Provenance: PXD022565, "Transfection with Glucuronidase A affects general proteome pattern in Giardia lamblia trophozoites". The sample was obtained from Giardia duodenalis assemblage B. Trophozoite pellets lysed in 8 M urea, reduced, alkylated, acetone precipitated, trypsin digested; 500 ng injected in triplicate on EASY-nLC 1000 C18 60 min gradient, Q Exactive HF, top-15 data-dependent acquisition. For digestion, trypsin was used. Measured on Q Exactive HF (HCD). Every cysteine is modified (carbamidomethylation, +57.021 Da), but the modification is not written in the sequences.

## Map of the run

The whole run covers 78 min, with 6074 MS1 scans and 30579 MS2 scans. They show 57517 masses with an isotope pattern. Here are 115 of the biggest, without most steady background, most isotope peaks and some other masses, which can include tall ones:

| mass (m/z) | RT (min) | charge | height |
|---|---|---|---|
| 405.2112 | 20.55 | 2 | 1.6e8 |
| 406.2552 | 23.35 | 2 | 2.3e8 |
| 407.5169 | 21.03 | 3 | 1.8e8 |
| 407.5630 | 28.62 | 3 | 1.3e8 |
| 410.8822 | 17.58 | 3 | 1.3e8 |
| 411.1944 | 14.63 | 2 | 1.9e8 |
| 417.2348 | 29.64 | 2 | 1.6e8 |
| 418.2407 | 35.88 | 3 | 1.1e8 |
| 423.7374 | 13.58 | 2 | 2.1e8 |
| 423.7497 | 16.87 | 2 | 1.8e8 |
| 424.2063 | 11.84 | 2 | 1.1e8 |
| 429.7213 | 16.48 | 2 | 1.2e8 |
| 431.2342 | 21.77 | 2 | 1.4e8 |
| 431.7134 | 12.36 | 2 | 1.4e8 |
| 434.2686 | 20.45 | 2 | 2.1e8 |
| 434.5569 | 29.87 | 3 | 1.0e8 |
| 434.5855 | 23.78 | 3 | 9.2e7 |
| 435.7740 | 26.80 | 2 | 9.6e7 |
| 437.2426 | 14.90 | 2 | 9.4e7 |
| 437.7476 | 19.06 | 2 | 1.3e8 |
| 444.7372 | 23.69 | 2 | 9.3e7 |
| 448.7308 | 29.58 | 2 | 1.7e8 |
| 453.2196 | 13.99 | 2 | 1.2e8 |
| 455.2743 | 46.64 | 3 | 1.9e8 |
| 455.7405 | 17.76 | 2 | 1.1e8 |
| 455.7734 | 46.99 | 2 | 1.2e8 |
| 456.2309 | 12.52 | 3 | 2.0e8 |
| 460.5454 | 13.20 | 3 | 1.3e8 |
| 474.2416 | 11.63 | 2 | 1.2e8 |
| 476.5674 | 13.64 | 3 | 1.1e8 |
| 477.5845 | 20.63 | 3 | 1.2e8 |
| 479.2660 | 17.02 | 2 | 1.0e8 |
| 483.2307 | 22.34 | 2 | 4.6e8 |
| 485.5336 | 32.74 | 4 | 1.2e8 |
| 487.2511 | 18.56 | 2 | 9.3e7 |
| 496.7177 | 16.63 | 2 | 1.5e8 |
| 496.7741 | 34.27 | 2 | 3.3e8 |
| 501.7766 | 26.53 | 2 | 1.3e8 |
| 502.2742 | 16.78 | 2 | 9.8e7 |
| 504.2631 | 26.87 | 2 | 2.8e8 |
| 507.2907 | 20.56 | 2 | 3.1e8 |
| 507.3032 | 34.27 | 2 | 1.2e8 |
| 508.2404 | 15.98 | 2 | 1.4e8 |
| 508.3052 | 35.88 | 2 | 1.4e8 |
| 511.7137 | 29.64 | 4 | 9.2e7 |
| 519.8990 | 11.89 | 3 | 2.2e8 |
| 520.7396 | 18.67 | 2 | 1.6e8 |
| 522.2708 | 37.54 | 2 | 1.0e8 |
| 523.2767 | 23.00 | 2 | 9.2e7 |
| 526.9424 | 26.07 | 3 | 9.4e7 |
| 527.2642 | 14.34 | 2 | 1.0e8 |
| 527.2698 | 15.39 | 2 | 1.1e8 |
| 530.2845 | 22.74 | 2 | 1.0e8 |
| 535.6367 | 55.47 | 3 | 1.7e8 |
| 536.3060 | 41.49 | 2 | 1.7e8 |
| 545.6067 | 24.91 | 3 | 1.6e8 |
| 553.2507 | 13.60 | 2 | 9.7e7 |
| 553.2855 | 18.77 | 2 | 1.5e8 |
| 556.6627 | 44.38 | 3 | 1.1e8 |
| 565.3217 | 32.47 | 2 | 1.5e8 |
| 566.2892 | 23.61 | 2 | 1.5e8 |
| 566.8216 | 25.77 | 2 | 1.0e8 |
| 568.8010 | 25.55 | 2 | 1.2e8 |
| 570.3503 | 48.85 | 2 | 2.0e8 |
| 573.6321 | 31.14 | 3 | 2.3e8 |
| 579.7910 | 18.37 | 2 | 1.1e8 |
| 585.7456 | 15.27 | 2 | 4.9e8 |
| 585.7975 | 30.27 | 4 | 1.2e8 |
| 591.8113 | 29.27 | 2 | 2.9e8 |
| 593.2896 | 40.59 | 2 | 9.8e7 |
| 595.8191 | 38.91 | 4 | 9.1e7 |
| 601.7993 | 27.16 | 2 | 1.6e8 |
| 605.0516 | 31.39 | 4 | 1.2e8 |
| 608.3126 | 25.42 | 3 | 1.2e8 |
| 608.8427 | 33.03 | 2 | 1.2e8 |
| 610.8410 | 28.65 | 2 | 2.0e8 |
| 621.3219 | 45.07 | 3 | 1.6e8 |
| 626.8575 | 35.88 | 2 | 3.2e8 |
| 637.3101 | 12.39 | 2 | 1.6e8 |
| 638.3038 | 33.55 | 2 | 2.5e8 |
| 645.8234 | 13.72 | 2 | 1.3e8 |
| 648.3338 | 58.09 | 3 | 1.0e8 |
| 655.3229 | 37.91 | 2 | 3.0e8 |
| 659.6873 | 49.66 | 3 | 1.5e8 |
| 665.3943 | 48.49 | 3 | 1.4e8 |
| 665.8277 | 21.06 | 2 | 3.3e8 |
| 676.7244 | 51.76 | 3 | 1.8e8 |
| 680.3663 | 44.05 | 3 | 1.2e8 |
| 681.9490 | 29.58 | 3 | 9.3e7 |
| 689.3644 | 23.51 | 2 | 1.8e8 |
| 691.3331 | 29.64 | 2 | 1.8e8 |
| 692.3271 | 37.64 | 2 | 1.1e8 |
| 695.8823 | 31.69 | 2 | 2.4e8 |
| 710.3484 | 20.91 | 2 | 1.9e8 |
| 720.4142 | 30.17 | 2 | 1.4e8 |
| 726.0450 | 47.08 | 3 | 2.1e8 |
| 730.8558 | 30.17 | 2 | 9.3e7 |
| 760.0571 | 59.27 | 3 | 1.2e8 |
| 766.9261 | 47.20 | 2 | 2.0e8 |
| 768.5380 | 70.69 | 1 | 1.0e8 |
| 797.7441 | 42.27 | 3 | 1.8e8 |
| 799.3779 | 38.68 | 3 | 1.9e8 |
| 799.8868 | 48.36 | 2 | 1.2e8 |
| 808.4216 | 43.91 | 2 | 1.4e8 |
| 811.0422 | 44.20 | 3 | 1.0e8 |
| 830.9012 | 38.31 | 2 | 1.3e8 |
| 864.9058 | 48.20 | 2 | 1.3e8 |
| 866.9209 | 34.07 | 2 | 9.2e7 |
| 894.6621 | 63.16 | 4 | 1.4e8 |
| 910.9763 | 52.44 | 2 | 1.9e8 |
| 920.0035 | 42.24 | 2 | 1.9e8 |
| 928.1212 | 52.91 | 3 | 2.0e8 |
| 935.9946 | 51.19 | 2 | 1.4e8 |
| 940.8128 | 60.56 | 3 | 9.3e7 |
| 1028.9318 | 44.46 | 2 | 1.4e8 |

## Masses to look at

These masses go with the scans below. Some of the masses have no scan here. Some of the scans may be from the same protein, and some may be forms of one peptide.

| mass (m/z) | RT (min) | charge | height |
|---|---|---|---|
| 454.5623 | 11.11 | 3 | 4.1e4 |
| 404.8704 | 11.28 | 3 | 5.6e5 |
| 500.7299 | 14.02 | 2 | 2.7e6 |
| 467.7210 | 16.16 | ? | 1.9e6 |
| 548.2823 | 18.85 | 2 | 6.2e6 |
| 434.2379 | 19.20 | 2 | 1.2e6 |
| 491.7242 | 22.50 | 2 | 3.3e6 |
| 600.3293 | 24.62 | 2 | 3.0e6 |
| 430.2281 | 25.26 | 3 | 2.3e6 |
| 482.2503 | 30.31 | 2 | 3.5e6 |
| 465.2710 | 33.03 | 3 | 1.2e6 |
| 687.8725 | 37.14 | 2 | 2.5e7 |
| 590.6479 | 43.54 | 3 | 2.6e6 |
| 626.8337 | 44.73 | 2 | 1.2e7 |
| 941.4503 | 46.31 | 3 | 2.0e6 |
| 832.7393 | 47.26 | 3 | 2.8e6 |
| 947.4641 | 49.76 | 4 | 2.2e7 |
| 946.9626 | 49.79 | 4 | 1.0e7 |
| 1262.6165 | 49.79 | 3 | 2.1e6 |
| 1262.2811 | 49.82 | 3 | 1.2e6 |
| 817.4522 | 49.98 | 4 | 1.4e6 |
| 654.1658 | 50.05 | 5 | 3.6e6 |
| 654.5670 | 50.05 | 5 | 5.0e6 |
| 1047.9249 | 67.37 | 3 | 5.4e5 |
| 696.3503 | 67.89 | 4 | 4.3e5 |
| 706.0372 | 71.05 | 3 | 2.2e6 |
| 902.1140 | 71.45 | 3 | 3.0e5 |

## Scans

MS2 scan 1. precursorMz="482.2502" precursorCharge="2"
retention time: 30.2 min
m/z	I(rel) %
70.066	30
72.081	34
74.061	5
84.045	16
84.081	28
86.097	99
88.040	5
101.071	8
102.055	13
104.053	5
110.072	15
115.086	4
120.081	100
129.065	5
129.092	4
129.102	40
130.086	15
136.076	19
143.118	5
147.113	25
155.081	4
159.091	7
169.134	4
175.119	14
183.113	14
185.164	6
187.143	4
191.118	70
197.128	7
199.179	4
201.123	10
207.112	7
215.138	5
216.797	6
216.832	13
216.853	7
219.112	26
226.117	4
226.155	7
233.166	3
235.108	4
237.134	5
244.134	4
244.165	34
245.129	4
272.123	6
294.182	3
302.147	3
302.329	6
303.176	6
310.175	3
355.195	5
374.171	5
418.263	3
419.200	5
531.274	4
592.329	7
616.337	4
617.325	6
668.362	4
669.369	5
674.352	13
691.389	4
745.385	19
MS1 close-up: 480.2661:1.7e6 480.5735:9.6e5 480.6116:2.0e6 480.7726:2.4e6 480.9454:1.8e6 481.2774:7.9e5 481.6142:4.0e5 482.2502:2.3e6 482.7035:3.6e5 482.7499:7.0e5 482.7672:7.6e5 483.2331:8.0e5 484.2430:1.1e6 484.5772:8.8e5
Peptide call: AFAGPFEPK
Conf.: 99%
Identified fragments: immonium F (120.081), a2 (191.118), y1-H2O (129.102), y2 (244.165), immonium P (70.066), immonium K-NH3 (84.081), b2 (219.112), y1 (147.113), y7 (745.385), immonium E-H2O (84.045), y1-NH3 (130.086), y6 (674.352), immonium E (102.055), int(AG-CO) (101.071), y2-H2O (226.155), y5 (617.325), int(PFE) (374.171), y3-H2O (355.195), int(AG) (129.065), int(AGP) (226.117), int(GP) (155.081), int(PF) (245.129), int(GPF) (302.147)

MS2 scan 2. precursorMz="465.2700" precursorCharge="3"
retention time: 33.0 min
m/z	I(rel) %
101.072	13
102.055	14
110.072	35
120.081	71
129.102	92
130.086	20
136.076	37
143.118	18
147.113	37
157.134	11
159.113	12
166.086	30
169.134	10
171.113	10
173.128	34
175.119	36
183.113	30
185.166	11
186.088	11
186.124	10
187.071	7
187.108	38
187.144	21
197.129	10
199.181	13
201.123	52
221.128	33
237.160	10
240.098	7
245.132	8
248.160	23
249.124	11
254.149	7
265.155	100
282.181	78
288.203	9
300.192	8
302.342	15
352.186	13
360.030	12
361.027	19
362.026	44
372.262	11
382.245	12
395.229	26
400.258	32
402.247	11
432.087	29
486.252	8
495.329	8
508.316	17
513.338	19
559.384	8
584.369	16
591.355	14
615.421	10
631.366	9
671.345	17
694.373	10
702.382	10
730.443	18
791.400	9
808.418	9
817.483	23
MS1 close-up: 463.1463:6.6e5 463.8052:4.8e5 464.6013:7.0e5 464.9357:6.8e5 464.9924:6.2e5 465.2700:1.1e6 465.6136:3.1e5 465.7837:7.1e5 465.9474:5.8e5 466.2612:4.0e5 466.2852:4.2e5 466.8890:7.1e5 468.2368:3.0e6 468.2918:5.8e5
Peptide call: KGTILANGELFTK picked at isotope +2
Conf.: 99%
Identified fragments: y1-H2O (129.102), immonium F (120.081), y1 (147.113), b4 (400.258), y3 (395.229), y2 (248.160), y1-NH3 (130.086), b5 (513.338), y4 (508.316), b6 (584.369), immonium E (102.055), b4-H2O (382.245), a4 (372.262), y6 (694.373), b2 (186.124), y7 (808.418), y7-NH3 (791.400), b5-H2O (495.329)

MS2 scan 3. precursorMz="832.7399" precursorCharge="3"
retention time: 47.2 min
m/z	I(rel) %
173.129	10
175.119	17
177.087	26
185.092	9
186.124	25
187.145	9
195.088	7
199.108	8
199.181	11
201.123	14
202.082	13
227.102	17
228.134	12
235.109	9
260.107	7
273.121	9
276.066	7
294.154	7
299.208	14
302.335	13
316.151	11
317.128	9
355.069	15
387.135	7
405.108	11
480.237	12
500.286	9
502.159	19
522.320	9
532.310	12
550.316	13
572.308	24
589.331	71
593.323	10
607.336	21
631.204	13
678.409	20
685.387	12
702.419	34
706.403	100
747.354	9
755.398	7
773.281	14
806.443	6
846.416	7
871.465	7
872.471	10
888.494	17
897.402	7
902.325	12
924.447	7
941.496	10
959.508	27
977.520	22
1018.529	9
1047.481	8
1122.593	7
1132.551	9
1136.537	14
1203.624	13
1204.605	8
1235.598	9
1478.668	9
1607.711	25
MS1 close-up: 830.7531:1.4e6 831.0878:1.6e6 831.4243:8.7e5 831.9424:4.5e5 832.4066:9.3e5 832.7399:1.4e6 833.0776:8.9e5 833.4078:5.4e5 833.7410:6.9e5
Peptide call: LIWHGVPSSPECDEWLGKLNSA picked at isotope +1
Conf.: 99%
Identified fragments: b6 (706.403), y6 (589.331), y7 (702.419), b9-H2O (959.508), y2 (177.087), b14 (1607.711), int(GK) (186.124), y6-NH3 (572.308), b9 (977.520), b5 (607.336), a6 (678.409), int(PECD) (502.159), y8 (888.494), int(PE) (227.102), int(LGK) (299.208), int(NS) (202.082), int(PECDE) (631.204), b11 (1203.624), b4 (550.316), int(LN) (228.134), int(WHGV) (480.237), y7-NH3 (685.387), y5 (532.310), int(ECD) (405.108), a2 (199.181), b8-H2O (872.471), int(PS) (185.092), a4 (522.320), b13 (1478.668), y3-H2O (273.121), int(PE-CO) (199.108), y8-NH3 (871.465), int(CD) (276.066), b15++ (897.402), int(PEC) (387.135), int(HGV) (294.154), int(HG) (195.088)

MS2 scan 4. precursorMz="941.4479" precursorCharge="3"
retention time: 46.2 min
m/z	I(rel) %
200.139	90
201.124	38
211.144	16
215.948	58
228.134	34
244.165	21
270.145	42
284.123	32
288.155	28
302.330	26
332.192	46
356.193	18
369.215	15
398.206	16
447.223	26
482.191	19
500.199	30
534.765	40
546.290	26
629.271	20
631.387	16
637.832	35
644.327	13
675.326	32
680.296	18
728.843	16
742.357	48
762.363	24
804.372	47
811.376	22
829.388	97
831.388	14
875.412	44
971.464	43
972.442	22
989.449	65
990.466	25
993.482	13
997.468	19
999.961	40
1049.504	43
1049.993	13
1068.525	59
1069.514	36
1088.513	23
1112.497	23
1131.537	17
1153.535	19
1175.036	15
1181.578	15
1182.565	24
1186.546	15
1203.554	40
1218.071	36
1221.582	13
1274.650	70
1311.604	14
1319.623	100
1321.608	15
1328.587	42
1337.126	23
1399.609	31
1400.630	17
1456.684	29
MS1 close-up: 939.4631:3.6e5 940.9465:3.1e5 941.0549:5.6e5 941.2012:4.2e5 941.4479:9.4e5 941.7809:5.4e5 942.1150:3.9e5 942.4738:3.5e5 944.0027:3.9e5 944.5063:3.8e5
Peptide call: SISVSSYVGGEDAIHPVTSLCMMQPR picked at isotope +1
Conf.: 90%
Identified fragments: y11 (1319.623), y19++ (1049.504), y17++ (971.464), b3-H2O (270.145), y18++ (999.961), b2 (201.124), y22++ (1218.071), y12 (1456.684), b3 (288.155), y12++ (728.843), b4-H2O (369.215)

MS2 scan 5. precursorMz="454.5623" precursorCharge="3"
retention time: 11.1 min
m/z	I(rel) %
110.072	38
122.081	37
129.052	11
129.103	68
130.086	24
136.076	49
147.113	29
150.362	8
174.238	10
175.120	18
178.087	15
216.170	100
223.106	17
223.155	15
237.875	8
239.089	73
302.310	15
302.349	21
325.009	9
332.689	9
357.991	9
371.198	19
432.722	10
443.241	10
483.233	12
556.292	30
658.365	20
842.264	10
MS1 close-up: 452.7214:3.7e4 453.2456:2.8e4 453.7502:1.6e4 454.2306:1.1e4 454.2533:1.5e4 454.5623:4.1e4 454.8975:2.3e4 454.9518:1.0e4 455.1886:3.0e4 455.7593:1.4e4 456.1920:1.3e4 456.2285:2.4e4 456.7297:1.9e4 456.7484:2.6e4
Peptide call: not identified

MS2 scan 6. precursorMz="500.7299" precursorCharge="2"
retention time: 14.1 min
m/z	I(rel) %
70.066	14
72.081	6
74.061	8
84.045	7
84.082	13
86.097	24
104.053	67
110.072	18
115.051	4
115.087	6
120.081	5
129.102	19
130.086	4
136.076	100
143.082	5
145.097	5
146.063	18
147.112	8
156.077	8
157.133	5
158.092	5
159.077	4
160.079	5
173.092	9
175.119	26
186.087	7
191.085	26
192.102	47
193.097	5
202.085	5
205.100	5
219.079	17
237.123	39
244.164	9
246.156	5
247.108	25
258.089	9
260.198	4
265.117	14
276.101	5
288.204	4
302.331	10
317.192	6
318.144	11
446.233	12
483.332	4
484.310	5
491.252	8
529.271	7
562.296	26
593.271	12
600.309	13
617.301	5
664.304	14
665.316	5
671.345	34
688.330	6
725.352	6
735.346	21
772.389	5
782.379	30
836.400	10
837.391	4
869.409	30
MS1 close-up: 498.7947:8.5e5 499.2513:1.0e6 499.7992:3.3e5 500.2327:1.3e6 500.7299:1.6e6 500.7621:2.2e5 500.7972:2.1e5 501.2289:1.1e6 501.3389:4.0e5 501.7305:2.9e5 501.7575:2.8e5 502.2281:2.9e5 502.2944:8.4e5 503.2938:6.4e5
Peptide call: MSGYANTTR
Conf.: 99%
Identified fragments: immonium Y (136.076), immonium M (104.053), y4-H2O++ (237.123), y7 (782.379), y8 (869.409), y1 (175.119), a2 (191.085), y5 (562.296), b2 (219.079), b3-H2O (258.089), y4 (491.252), immonium T (74.061), int(AN) (186.087), y6 (725.352), y1-NH3 (158.092), b3 (276.101)
Further peaks fit a co-eluting peptide: YTAAM(ox)EAAR, charge 2, m/z 500.23; its peaks: y2 (246.156), b2 (265.117), y3 (317.192), y4 (446.233), y5 (593.271), y6 (664.304), y7 (735.346)

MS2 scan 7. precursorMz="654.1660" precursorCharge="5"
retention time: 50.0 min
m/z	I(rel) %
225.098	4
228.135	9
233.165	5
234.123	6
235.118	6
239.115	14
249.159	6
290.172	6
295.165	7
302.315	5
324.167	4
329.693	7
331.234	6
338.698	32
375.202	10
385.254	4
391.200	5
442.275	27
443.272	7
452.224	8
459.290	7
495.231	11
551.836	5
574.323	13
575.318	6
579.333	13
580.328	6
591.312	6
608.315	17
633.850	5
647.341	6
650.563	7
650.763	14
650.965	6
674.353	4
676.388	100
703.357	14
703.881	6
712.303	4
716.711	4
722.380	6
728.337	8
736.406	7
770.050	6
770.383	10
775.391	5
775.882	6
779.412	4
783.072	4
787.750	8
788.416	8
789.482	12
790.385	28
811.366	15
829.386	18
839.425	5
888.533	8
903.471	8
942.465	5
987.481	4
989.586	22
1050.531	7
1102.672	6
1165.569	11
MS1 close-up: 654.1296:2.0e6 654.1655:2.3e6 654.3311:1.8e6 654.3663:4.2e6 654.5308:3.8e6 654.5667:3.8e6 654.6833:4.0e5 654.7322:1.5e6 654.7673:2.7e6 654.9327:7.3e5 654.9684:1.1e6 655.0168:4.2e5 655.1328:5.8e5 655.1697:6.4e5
Peptide call: HTQQIKPLSQADSDKILNFITVIPHGPIR
Conf.: 99%
Identified fragments: y6 (676.388), y6++ (338.698), y4 (442.275), y9 (989.586), b5 (608.315), b2 (239.115), p-NH3^5 (650.763), y5 (579.333), y7 (789.482), b4 (495.231), int(LNF) (375.202), int(LN) (228.135), y8 (888.533), p-H2O^5 (650.563), b6 (736.406), y10 (1102.672), p-NH3^5 13C (650.965), b19+++ (722.380), int(PH) (235.118), y5++ (290.172), y10++ (551.836), b14++ (775.391), b15++ (839.425), b12++ (674.353), y3 (385.254)
Further peaks fit a co-eluting peptide: VSHQFETIQVFKDDADIKDFLSEDQLAK, charge 5, m/z 654.13; its peaks: b3 (324.167), y3 (331.234), b4 (452.224), y4 (459.290), y6 (703.357), b6 (728.337), b7 (829.386), y8 (903.471), b8 (942.465), y10 (1165.569)

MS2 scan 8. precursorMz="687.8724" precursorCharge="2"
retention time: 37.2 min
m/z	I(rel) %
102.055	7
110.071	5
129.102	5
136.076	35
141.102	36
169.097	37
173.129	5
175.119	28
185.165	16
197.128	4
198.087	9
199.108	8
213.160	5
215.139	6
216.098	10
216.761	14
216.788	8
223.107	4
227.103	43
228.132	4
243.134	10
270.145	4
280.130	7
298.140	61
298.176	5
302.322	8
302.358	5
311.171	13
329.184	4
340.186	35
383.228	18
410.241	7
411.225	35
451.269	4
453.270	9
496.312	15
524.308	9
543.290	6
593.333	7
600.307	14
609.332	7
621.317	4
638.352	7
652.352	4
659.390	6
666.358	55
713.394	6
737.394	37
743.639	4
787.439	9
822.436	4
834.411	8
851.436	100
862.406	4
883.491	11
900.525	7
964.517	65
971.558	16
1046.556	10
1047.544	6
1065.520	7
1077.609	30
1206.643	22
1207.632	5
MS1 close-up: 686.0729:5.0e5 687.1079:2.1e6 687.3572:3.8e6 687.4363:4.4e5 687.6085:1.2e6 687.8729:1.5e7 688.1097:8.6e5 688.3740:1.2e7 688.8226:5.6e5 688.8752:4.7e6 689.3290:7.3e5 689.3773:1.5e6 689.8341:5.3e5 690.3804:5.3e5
Peptide call: APELLNAGGTLYR
Conf.: 99%
Identified fragments: y8 (851.436), y9 (964.517), b3 (298.140), y6 (666.358), int(PE) (227.103), y7 (737.394), b2 (169.097), a2 (141.102), immonium Y (136.076), b4 (411.225), int(PEL) (340.186), y10 (1077.609), y1 (175.119), y11 (1206.643), a4 (383.228), a5 (496.312), int(EL) (243.134), int(GGT) (216.098), int(PELL) (453.270), b5 (524.308), int(GGT-H2O) (198.087), int(PE-CO) (199.108), y8-NH3 (834.411), b6 (638.352), immonium E (102.055), b3-H2O (280.130), y5 (609.332), int(TL) (215.139), y3 (451.269), y12++ (652.352), b6-NH3 (621.317), a3 (270.145), int(GGTL) (329.184), int(TL-H2O) (197.128)

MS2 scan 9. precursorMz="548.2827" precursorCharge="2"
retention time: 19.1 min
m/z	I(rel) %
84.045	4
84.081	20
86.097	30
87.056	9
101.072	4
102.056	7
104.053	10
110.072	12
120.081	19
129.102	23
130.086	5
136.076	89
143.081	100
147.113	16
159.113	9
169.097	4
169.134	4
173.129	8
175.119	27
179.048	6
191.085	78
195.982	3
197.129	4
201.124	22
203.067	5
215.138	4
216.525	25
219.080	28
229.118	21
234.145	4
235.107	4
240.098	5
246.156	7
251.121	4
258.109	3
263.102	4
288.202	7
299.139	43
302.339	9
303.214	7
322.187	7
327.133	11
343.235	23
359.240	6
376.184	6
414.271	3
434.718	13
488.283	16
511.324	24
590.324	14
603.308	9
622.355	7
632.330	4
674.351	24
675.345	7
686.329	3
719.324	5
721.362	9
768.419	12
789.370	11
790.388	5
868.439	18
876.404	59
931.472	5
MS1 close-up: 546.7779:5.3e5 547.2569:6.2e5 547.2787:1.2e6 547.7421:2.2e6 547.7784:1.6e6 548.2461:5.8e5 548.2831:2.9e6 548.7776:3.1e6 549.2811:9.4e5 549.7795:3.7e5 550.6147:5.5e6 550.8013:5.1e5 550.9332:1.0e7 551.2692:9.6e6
Peptide call: YYEQPAPVK picked at isotope +1
Conf.: 95%
Identified fragments: immonium Y (136.076), a2 (299.139), y5 (511.324), y3 (343.235), y1-H2O (129.102), immonium K-NH3 (84.081), y1 (147.113), y7 (768.419), b2 (327.133), immonium E (102.056), y6-NH3 (622.355), y1-NH3 (130.086), immonium E-H2O (84.045), immonium Q (101.072), y4 (414.271)

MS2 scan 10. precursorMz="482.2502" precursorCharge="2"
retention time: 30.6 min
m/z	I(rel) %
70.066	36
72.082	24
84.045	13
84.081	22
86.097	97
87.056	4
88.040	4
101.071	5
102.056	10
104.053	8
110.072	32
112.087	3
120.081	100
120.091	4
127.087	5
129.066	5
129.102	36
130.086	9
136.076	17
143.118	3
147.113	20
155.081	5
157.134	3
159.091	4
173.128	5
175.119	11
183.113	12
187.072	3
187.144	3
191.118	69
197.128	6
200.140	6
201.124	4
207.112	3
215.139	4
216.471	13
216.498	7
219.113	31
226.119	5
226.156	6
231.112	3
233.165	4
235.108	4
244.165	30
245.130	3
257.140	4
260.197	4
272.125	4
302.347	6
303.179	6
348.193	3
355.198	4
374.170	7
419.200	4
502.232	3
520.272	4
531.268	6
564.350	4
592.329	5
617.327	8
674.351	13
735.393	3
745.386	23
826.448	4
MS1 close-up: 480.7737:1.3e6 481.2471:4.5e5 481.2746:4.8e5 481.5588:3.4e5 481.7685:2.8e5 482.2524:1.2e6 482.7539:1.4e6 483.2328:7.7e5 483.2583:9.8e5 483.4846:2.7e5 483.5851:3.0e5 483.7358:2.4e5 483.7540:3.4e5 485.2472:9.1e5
The same precursor as scan 1 and at about the same time. Shared peaks include scan 1's b2, y1, y2, y5, y6 and y7.
Peptide call: AFAGPFEPK
Conf.: 99%
Identified fragments: immonium F (120.081), a2 (191.118), y1-H2O (129.102), immonium P (70.066), b2 (219.113), y2 (244.165), y7 (745.386), immonium K-NH3 (84.081), y1 (147.113), y6 (674.351), immonium E-H2O (84.045), immonium E (102.056), y1-NH3 (130.086), y5 (617.327), int(PFE) (374.170), y2-H2O (226.156), int(AG-CO) (101.071), int(GP-CO) (127.087), int(GP) (155.081), int(AGP) (226.119), int(AG) (129.066), y3-H2O (355.198), y4 (520.272), int(PF) (245.130)

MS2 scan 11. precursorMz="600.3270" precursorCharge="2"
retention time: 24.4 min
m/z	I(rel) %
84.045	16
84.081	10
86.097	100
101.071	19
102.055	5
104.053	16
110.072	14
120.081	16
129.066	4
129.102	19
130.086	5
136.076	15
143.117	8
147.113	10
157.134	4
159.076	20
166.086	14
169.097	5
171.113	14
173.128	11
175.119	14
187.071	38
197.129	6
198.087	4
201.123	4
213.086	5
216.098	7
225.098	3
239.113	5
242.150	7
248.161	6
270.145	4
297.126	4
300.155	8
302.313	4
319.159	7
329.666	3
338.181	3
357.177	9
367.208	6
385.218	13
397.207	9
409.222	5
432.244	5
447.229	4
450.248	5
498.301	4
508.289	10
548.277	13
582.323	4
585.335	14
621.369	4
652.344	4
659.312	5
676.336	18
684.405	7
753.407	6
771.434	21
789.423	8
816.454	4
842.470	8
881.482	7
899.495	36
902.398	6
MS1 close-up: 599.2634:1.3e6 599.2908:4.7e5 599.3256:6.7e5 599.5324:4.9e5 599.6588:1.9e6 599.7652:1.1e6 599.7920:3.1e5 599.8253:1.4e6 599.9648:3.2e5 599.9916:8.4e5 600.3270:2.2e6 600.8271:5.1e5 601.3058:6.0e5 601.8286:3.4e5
Peptide call: DALGASVSLHTK picked at isotope +1
Conf.: 90%
Identified fragments: immonium L/I (86.097), b2 (187.071), y9 (899.495), y7 (771.434), a2 (159.076), y1-H2O (129.102), int(GA-CO) (101.071), immonium H (110.072), int(LG) (171.113), y5 (585.335), y3 (385.218), int(SL-CO) (173.128), y1 (147.113), immonium K-NH3 (84.081), b4 (357.177), b3 (300.155), int(LG-CO) (143.117), y8 (842.470), int(GAS) (216.098), int(ALG) (242.150), y6 (684.405), y9-H2O (881.482), y3-H2O (367.208), y2 (248.161), y9++ (450.248), y1-NH3 (130.086), int(HT) (239.113), int(GA) (129.066), int(GAS-H2O) (198.087), y4 (498.301), int(SL) (201.123), int(SLH) (338.181)

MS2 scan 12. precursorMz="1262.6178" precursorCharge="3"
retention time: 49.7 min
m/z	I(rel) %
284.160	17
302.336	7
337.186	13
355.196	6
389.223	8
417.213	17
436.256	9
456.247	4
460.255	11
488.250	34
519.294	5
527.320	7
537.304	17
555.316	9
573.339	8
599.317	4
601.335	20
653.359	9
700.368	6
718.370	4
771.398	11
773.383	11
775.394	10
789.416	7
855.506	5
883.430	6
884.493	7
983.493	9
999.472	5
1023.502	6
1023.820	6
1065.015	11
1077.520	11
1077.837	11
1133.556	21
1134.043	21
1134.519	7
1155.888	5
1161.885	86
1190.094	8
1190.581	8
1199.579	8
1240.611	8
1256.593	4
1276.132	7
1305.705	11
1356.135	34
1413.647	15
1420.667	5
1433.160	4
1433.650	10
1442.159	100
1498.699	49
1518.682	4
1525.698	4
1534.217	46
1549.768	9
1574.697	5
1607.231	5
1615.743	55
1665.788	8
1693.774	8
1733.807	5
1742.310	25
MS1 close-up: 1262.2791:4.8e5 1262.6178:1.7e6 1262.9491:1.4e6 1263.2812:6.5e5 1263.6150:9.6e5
Peptide call: TSLPGVYAIGDCATIHYTVTDEDRYMPLATNAIR picked at isotope +1
Conf.: 99%
Identified fragments: y25++ (1442.159), y31+++ (1161.885), y28++ (1615.743), y26++ (1498.699), y27++ (1534.217), int(PGVYA) (488.250), y23++ (1356.135), y31++ (1742.310), y19++ (1133.556), int(PGVYAI) (601.335), b6-H2O (537.304), b3-H2O (284.160), int(PGVY) (417.213), y24++ (1413.647), y11 (1305.705), y18++ (1065.015), b8-H2O (771.398), y13++ (775.394), y25-NH3++ (1433.650), y11++ (653.359), b6 (555.316), y17++ (983.493), y13 (1549.768), y32+++ (1199.579), y21++ (1240.611), y20++ (1190.094), b8 (789.416), y22++ (1276.132), b9-H2O (884.493), a6 (527.320), b7-H2O (700.368), int(SLPG) (355.196), y15++ (883.430), y8 (855.506), y28-NH3++ (1607.231), y31-NH3++ (1733.807), p-NH3+++ (1256.593), y27-NH3++ (1525.698), y25-H2O++ (1433.160), b7 (718.370), b5 (456.247)

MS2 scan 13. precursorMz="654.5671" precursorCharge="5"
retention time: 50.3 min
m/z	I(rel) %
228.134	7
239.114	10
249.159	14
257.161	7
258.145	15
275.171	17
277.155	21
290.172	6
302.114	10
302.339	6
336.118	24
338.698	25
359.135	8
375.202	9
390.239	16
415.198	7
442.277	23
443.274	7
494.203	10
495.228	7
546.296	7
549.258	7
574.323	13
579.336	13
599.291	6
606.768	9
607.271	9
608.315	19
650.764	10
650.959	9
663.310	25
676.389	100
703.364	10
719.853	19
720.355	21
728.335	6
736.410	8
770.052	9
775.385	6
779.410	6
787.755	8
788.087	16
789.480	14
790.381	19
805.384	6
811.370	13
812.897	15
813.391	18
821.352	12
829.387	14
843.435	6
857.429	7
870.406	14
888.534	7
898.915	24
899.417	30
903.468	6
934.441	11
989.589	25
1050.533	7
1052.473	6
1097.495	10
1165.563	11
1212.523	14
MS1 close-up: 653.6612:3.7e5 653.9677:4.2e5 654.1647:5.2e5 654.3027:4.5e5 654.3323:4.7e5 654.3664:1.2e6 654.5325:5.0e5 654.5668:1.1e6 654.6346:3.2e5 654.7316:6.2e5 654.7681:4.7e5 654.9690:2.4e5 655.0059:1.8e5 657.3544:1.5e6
Peptide call: HTQQIKPLSQADSDKILNFITVIPHGPIR picked at isotope +2
Conf.: 85%
Identified fragments: y6 (676.389), y6++ (338.698), y9 (989.589), y4 (442.277), b5 (608.315), y7 (789.480), y5 (579.336), p-NH3^5 (650.764), b2 (239.114), int(LNF) (375.202), p-NH3^5 13C (650.959), b6 (736.410), y8 (888.534), b4 (495.228), y5++ (290.172), b14++ (775.385)

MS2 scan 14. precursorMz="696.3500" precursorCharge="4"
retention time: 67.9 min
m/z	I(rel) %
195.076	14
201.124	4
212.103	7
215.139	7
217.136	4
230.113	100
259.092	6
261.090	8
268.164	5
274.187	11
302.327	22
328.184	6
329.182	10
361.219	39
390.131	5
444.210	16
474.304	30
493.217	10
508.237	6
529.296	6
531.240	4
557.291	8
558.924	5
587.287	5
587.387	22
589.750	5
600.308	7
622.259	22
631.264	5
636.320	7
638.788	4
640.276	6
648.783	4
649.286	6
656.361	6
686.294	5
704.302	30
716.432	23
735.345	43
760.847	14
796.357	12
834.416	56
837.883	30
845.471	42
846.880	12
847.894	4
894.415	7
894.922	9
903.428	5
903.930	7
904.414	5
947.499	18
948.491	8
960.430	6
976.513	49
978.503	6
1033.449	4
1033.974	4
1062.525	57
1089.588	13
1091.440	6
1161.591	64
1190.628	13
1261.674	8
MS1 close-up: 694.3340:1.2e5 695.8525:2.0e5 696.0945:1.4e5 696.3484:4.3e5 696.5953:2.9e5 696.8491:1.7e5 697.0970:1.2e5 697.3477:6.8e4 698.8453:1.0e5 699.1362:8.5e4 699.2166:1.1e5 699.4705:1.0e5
Peptide call: RKDAEMDNMSTQIATIMEEILSVR picked at isotope +1
Conf.: 90%
Identified fragments: int(TQ) (230.113), y8 (976.513), y7 (845.471), y3 (361.219), b15-H2O++ (837.883), y4 (474.304), b12++ (704.302), y6 (716.432), y5 (587.387), int(KDAE) (444.210), b13++ (760.847), y9 (1089.588), y10 (1190.628), b14++ (796.357), b15++ (846.880), y2 (274.187), b16-NH3++ (894.922), int(EM) (261.090), y11 (1261.674), b16++ 13C (903.930), int(TQ-H2O) (212.103), int(TI) (215.139), b5 (600.308), b16-H2O++ (894.415), b11++ (640.276), int(EE) (259.092), b9 (1091.440), b8 (960.430), b10++ (589.750), b11-H2O++ (631.264), b16++ (903.428), int(MEE) (390.131), int(LS) (201.124), b14+++ (531.240)

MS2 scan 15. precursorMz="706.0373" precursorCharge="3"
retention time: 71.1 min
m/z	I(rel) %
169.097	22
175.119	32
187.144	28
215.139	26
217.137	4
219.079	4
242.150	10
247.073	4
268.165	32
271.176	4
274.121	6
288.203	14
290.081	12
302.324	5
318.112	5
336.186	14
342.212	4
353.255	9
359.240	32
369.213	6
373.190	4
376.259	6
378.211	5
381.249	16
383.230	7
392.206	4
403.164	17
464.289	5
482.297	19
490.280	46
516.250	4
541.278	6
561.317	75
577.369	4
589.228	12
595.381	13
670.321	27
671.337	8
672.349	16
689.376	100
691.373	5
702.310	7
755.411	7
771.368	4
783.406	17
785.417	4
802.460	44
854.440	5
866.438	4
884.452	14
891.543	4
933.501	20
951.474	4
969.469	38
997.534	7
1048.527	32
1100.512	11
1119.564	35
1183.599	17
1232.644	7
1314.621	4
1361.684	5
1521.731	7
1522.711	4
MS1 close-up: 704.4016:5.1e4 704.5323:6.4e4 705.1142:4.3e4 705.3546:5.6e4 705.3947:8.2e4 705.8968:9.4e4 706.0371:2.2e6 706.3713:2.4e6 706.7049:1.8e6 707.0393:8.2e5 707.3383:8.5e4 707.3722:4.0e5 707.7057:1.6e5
Peptide call: ITPAVICEIADMLQAMAIR
Conf.: 99%
Identified fragments: y6 (689.376), y5 (561.317), y4 (490.280), y7 (802.460), y10 (1119.564), y3 (359.240), y1 (175.119), y9 (1048.527), int(PAV) (268.165), a2 (187.144), int(PAVICE) (670.321), b2 (215.139), int(PA) (169.097), y8 (933.501), b5 (482.297), int(ICE) (403.164), b11 (1183.599), int(PAVI) (381.249), y6-NH3 (672.349), y2 (288.203), b8 (884.452), b6 (595.381), int(CE) (290.081), int(LQ) (242.150), y11 (1232.644), b4 (383.230), y13 (1521.731), b9 (997.534), b7 (755.411), int(IC) (274.121), int(PAVIC) (541.278), int(TPAV) (369.213), y12 (1361.684), int(ADM) (318.112), b5-H2O (464.289), int(DM-CO) (219.079), int(DM) (247.073), y9-NH3++ (516.250), y3-NH3 (342.212), b8-H2O (866.438), b6-H2O (577.369), y2-NH3 (271.176), int(VIC) (373.190)

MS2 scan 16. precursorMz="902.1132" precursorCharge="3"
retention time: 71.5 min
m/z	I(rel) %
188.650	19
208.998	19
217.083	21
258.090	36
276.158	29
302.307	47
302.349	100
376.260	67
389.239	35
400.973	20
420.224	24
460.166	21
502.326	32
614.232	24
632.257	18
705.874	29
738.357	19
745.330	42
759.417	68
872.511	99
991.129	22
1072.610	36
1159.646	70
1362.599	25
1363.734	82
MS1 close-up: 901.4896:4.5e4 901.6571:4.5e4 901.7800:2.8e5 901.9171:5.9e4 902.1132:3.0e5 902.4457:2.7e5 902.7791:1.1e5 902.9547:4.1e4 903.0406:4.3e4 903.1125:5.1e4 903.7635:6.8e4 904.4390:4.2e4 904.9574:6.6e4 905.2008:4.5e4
Peptide call: DTDGATALMSAASM(ox)GFSSLIQELLEK picked at isotope +2
Conf.: 55%
Also possible: DTDGATALM(ox)SAASMGFSSLIQELLEK picked at isotope +2 (35%)
Identified fragments, taking the likeliest candidate: y7 (872.511), y12 (1363.734), y10 (1159.646), y6 (759.417), b8 (745.330), y9 (1072.610), y3 (389.239), y4 (502.326), y2 (276.158), b7-H2O (614.232), b5 (460.166), b2 (217.083), b7 (632.257)

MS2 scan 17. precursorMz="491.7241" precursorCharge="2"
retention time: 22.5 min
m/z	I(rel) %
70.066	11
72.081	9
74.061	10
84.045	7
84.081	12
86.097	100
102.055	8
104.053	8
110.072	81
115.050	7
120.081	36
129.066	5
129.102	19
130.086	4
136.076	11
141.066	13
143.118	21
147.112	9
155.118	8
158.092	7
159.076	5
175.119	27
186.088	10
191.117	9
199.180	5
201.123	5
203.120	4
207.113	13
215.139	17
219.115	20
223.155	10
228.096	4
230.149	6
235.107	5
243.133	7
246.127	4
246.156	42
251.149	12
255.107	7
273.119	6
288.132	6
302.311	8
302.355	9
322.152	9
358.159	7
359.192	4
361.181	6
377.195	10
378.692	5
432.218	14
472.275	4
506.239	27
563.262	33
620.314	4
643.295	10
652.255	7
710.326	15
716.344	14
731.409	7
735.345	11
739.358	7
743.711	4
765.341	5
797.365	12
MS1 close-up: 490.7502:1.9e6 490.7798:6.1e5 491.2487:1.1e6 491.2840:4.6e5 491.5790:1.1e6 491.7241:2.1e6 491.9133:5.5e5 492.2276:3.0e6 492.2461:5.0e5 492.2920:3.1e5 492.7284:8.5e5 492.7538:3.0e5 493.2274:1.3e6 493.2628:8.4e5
Peptide call: GGASFMADAR
Conf.: 99%
Identified fragments: y2 (246.156), immonium F (120.081), y5 (563.262), y1 (175.119), y6 (710.326), y4 (432.218), y7 (797.365), b3 (186.088), immonium M (104.053), b4-H2O (255.107), a3 (158.092), b2 (115.050), y3 (361.181), b4 (273.119)

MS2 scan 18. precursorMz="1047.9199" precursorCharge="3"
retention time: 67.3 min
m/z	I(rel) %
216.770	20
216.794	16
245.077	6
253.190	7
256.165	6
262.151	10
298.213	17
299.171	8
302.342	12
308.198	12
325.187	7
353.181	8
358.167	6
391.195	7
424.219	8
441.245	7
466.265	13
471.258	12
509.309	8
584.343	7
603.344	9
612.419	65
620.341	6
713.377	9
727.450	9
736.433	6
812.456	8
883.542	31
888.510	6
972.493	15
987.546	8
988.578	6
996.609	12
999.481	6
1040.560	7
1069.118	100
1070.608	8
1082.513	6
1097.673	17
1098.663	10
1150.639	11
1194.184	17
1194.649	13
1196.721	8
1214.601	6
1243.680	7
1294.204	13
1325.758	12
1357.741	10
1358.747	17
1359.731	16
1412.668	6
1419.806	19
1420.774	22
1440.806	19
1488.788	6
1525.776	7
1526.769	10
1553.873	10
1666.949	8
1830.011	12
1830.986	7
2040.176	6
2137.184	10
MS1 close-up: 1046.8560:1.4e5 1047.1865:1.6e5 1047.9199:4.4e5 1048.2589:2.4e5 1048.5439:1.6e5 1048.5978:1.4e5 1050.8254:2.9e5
Peptide call: LALANATVSYPPIYLLDEVTLGVDPVLKR picked at isotope +1
Conf.: 60%
Also possible: LALAN(deam)ATVSYPPIYLLDEVTLGVDPVLKR (40%)
Identified fragments, taking the likeliest candidate: y19++ (1069.118), y5 (612.419), y8 (883.542), y13 (1440.806), b3 (298.213), y10 (1097.673), y21++ (1194.184), b5-NH3 (466.265), y23++ (1294.204), y12 (1325.758), int(YPPI) (471.258), y9 (996.609), y16 (1830.011), y20++ (1150.639), y19 (2137.184), y14 (1553.873), y6 (727.450), int(LAN) (299.171), y11 (1196.721), y15 (1666.949), y22++ (1243.680), int(PPIYL) (584.343), int(ALA) (256.165), b8-H2O (736.433), int(ANAT) (358.167), int(DE) (245.077), y18 (2040.176)

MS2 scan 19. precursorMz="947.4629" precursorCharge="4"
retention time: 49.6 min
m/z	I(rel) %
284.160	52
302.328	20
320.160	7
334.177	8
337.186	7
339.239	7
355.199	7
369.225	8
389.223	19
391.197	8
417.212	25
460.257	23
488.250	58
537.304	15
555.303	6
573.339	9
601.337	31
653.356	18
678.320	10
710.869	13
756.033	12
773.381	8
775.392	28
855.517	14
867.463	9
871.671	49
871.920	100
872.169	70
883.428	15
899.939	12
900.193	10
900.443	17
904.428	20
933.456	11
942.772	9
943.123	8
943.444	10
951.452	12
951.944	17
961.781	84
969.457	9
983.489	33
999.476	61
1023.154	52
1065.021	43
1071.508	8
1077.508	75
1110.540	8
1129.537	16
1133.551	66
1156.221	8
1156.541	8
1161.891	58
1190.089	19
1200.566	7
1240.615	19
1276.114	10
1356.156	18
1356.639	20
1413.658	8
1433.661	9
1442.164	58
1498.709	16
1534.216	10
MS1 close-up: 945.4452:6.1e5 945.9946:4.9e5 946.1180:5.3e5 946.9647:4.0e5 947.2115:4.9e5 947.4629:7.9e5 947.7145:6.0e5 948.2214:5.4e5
Peptide call: TSLPGVYAIGDCATIHYTVTDEDRYMPLATNAIR picked at isotope +2
Conf.: 99%
Identified fragments: y31++++ 13C (871.920), y25+++ (961.781), y28+++ (1077.508), y31++++ 13C2 (872.169), y19++ (1133.551), y26+++ (999.476), y31+++ (1161.891), int(PGVYA) (488.250), y25++ (1442.164), b3-H2O (284.160), y27+++ (1023.154), y31++++ (871.671), y18++ (1065.021), y17++ (983.489), int(PGVYAI) (601.337), y13++ (775.392), int(PGVY) (417.212), y23+++ (904.428), y20++ (1190.089), y21++ (1240.615), y11++ (653.356), y23++ (1356.156), b18-H2O++ (951.944), y32++++ 13C2 (900.443), y30+++ (1129.537), y26++ (1498.709), y15++ (883.428), b6-H2O (537.304), y12++ (710.869), y19+++ (756.033), y32++++ (899.939), y27++ (1534.216), y32++++ 13C (900.193), y22++ (1276.114), y24+++ (942.772), y25-NH3++ (1433.661), y29+++ (1110.540), int(GVYA) (391.197), int(VYA) (334.177), y24++ (1413.658), int(SLPG) (355.199), int(GVY) (320.160), b6 (555.303)

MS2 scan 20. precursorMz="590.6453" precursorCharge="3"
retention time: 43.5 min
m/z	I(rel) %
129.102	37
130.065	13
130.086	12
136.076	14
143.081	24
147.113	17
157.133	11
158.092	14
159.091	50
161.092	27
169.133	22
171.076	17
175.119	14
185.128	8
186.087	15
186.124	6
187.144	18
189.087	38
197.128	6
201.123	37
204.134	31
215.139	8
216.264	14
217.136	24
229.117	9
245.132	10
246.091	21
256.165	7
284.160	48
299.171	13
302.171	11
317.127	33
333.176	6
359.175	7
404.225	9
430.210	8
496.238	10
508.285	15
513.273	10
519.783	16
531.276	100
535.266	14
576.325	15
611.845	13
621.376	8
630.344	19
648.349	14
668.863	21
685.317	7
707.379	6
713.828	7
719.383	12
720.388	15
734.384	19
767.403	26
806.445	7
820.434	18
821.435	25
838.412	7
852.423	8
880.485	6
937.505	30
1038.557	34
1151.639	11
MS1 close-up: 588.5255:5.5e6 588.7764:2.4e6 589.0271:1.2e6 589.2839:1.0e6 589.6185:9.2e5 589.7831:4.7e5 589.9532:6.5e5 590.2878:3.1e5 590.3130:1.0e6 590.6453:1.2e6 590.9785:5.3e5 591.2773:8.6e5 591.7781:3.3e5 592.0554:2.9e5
Peptide call: STIMNALTGIHVPTEGK picked at isotope +1
Conf.: 99%
Identified fragments: y5 (531.276), b3-H2O (284.160), b2 (189.087), y1-H2O (129.102), y10 (1038.557), int(MNA) (317.127), y2 (204.134), y9 (937.505), a2 (161.092), y7 (767.403), int(IM-CO) (217.136), int(VP-CO) (169.133), int(MN) (246.091), y13++ (668.863), y6 (630.344), y14++ (734.384), int(TI-CO) (187.144), y1 (147.113), b2-H2O (171.076), y10++ (519.783), int(NA) (186.087), y11++ (576.325), int(NA-CO) (158.092), int(NAL) (299.171), y12++ (611.845), y1-NH3 (130.086), b3 (302.171), y11 (1151.639), int(AL-CO) (157.133), int(IM) (245.132), int(IMNA) (430.210), int(AL) (185.128), int(TI) (215.139), int(IMN) (359.175), y3 (333.176), int(VP) (197.128), y2-H2O (186.124), y8 (880.485)

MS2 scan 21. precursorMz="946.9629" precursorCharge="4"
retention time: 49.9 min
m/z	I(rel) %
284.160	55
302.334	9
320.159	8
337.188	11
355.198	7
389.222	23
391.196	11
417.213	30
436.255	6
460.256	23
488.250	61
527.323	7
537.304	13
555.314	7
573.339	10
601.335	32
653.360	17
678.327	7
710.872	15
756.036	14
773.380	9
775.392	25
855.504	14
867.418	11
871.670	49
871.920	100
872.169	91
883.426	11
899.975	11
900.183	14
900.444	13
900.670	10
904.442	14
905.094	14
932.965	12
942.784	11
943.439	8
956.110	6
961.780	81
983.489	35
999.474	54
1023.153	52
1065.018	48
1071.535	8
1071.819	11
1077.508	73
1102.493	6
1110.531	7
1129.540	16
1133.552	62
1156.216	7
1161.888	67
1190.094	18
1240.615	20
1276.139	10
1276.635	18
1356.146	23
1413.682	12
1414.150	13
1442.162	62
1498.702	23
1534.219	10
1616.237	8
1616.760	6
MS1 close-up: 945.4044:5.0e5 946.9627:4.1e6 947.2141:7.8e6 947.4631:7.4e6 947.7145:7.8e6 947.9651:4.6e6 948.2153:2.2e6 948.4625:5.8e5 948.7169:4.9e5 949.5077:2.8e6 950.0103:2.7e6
Peptide call: TSLPGVYAIGDCATIHYTVTDEDRYMPLATNAIR
Conf.: 99%
Identified fragments: y31++++ 13C (871.920), y31++++ 13C2 (872.169), y25+++ (961.780), y28+++ (1077.508), y31+++ (1161.888), y25++ (1442.162), y19++ (1133.552), int(PGVYA) (488.250), b3-H2O (284.160), y26+++ (999.474), y27+++ (1023.153), y31++++ (871.670), y18++ (1065.018), y17++ (983.489), int(PGVYAI) (601.335), int(PGVY) (417.213), y13++ (775.392), y26++ (1498.702), y23++ (1356.146), y21++ (1240.615), y22++ 13C (1276.635), y20++ (1190.094), y11++ (653.360), y30+++ (1129.540), y12++ (710.872), y8 (855.504), y19+++ (756.036), y23+++ (904.442), b6-H2O (537.304), y16++ (932.965), y24++ (1413.682), y15++ (883.426), int(GVYA) (391.196), y24+++ (942.784), y27++ (1534.219), y22++ (1276.139), int(GVY) (320.159), int(SLPG) (355.198), y29+++ (1110.531), b6 (555.314)

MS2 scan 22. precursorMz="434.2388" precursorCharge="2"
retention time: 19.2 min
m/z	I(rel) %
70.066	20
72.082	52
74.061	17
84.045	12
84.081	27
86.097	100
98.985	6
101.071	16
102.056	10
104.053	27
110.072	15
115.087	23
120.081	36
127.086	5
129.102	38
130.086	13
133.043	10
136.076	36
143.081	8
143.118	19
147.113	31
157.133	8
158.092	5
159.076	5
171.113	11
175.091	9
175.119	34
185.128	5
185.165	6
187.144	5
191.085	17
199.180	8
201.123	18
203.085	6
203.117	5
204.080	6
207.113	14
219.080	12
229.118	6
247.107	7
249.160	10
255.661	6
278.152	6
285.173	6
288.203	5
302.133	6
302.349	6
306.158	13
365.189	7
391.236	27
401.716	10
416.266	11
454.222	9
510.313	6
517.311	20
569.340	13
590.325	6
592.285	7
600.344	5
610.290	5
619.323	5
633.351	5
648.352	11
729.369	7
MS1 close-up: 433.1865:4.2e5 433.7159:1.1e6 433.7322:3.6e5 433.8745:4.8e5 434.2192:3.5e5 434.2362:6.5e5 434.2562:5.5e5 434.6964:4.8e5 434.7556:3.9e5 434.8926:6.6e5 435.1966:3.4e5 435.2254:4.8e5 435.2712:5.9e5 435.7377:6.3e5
Peptide call: DLEHVVR
Conf.: 85%
Identified fragments: immonium L/I (86.097), immonium V (72.082), y1 (175.119), a2 (201.123), immonium H (110.072), immonium E-H2O (84.045), immonium E (102.056), b2 (229.118), y4 (510.313), y4++ (255.661), y1-NH3 (158.092)

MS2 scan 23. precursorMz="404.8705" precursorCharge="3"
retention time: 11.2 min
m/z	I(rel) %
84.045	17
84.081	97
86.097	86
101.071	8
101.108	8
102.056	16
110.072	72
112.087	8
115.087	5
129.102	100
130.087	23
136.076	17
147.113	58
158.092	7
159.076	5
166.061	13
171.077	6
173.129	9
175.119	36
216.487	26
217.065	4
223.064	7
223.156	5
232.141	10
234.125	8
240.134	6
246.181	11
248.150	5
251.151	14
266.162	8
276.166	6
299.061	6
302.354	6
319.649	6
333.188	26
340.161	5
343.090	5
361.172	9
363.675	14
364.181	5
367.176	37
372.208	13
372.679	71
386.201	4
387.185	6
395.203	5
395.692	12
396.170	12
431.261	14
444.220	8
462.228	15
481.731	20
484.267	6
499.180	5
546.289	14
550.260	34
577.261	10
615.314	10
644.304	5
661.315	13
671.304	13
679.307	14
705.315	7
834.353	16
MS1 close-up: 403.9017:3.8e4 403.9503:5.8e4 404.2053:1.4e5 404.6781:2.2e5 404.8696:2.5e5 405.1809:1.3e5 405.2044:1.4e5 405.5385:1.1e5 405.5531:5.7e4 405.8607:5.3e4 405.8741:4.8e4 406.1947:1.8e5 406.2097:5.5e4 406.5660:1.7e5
Peptide call: IHKEQDETGR
Conf.: 99%
Identified fragments: immonium K-NH3 (84.081), immonium L/I (86.097), immonium H (110.072), y9+++ (367.176), y1 (175.119), y9++ (550.260), y3 (333.188), y8++ (481.731), immonium E-H2O (84.045), immonium E (102.056), y7 (834.353), y4 (462.228), b2 (251.151), y2 (232.141), y5 (577.261), immonium R-NH3 (112.087), immonium K (101.108), y4-H2O (444.220), immonium Q (101.071), y6 (705.315), y1-NH3 (158.092), int(HKE) (395.203), a2 (223.156), int(KEQ) (386.201)

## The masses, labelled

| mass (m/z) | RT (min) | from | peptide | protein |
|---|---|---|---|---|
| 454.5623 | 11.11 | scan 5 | not assigned | - |
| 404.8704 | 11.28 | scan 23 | IHKEQDETGR | Uncharacterized protein (A0A132NMI1) |
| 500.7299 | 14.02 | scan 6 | MSGYANTTR | Uncharacterized protein (A0A132NMI1) |
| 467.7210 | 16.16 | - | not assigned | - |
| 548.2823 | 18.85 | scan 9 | YYEQPAPVK picked at isotope +1 | Uncharacterized protein (A0A132NMI1) |
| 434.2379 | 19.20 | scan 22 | DLEHVVR | ABC transporter/ ATP-binding protein/ lipid transporter/ ABCA subfamily protein (A0A132NWG6) |
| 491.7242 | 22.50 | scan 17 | GGASFMADAR | - |
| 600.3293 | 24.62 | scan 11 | DALGASVSLHTK picked at isotope +1 | - |
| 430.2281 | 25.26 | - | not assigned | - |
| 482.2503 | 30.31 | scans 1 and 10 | AFAGPFEPK | - |
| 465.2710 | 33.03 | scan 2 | KGTILANGELFTK picked at isotope +2 | - |
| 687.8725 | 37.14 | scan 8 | APELLNAGGTLYR | - |
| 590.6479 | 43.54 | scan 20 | STIMNALTGIHVPTEGK picked at isotope +1 | ABC transporter/ ATP-binding protein/ lipid transporter/ ABCA subfamily protein (A0A132NWG6) |
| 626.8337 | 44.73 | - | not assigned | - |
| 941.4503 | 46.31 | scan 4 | SISVSSYVGGEDAIHPVTSLCMMQPR picked at isotope +1 | - |
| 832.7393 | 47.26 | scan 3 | LIWHGVPSSPECDEWLGKLNSA picked at isotope +1 | - |
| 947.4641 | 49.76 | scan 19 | TSLPGVYAIGDCATIHYTVTDEDRYMPLATNAIR picked at isotope +2 | - |
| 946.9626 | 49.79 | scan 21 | TSLPGVYAIGDCATIHYTVTDEDRYMPLATNAIR | - |
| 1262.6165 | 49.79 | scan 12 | TSLPGVYAIGDCATIHYTVTDEDRYMPLATNAIR picked at isotope +1 | - |
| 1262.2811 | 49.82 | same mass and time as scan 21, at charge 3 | TSLPGVYAIGDCATIHYTVTDEDRYMPLATNAIR | - |
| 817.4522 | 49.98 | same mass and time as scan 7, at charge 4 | HTQQIKPLSQADSDKILNFITVIPHGPIR | - |
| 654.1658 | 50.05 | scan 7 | HTQQIKPLSQADSDKILNFITVIPHGPIR | - |
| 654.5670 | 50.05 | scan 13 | HTQQIKPLSQADSDKILNFITVIPHGPIR picked at isotope +2 | - |
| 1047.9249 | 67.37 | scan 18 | LALANATVSYPPIYLLDEVTLGVDPVLKR picked at isotope +1 (uncertain) | ABC transporter/ ATP-binding protein/ lipid transporter/ ABCA subfamily protein (A0A132NWG6) |
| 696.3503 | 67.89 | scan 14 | RKDAEMDNMSTQIATIMEEILSVR picked at isotope +1 | - |
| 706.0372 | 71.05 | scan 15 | ITPAVICEIADMLQAMAIR | ABC transporter/ ATP-binding protein/ lipid transporter/ ABCA subfamily protein (A0A132NWG6) |
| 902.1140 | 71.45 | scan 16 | DTDGATALMSAASM(ox)GFSSLIQELLEK picked at isotope +2 (site uncertain) | - |

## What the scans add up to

- Scans 6, 9 and 23: 3 peptides of Uncharacterized protein (QR46_4765, A0A132NMI1). These scans cover residues 25-33, 59-67 and 120-129 of its 197 residues.
- Scans 15, 18, 20 and 22: 4 peptides of ABC transporter/ ATP-binding protein/ lipid transporter/ ABCA subfamily protein (QR46_1595, A0A132NWG6). These scans cover residues 728-756, 865-871, 880-898 and 1691-1707 of its 1977 residues.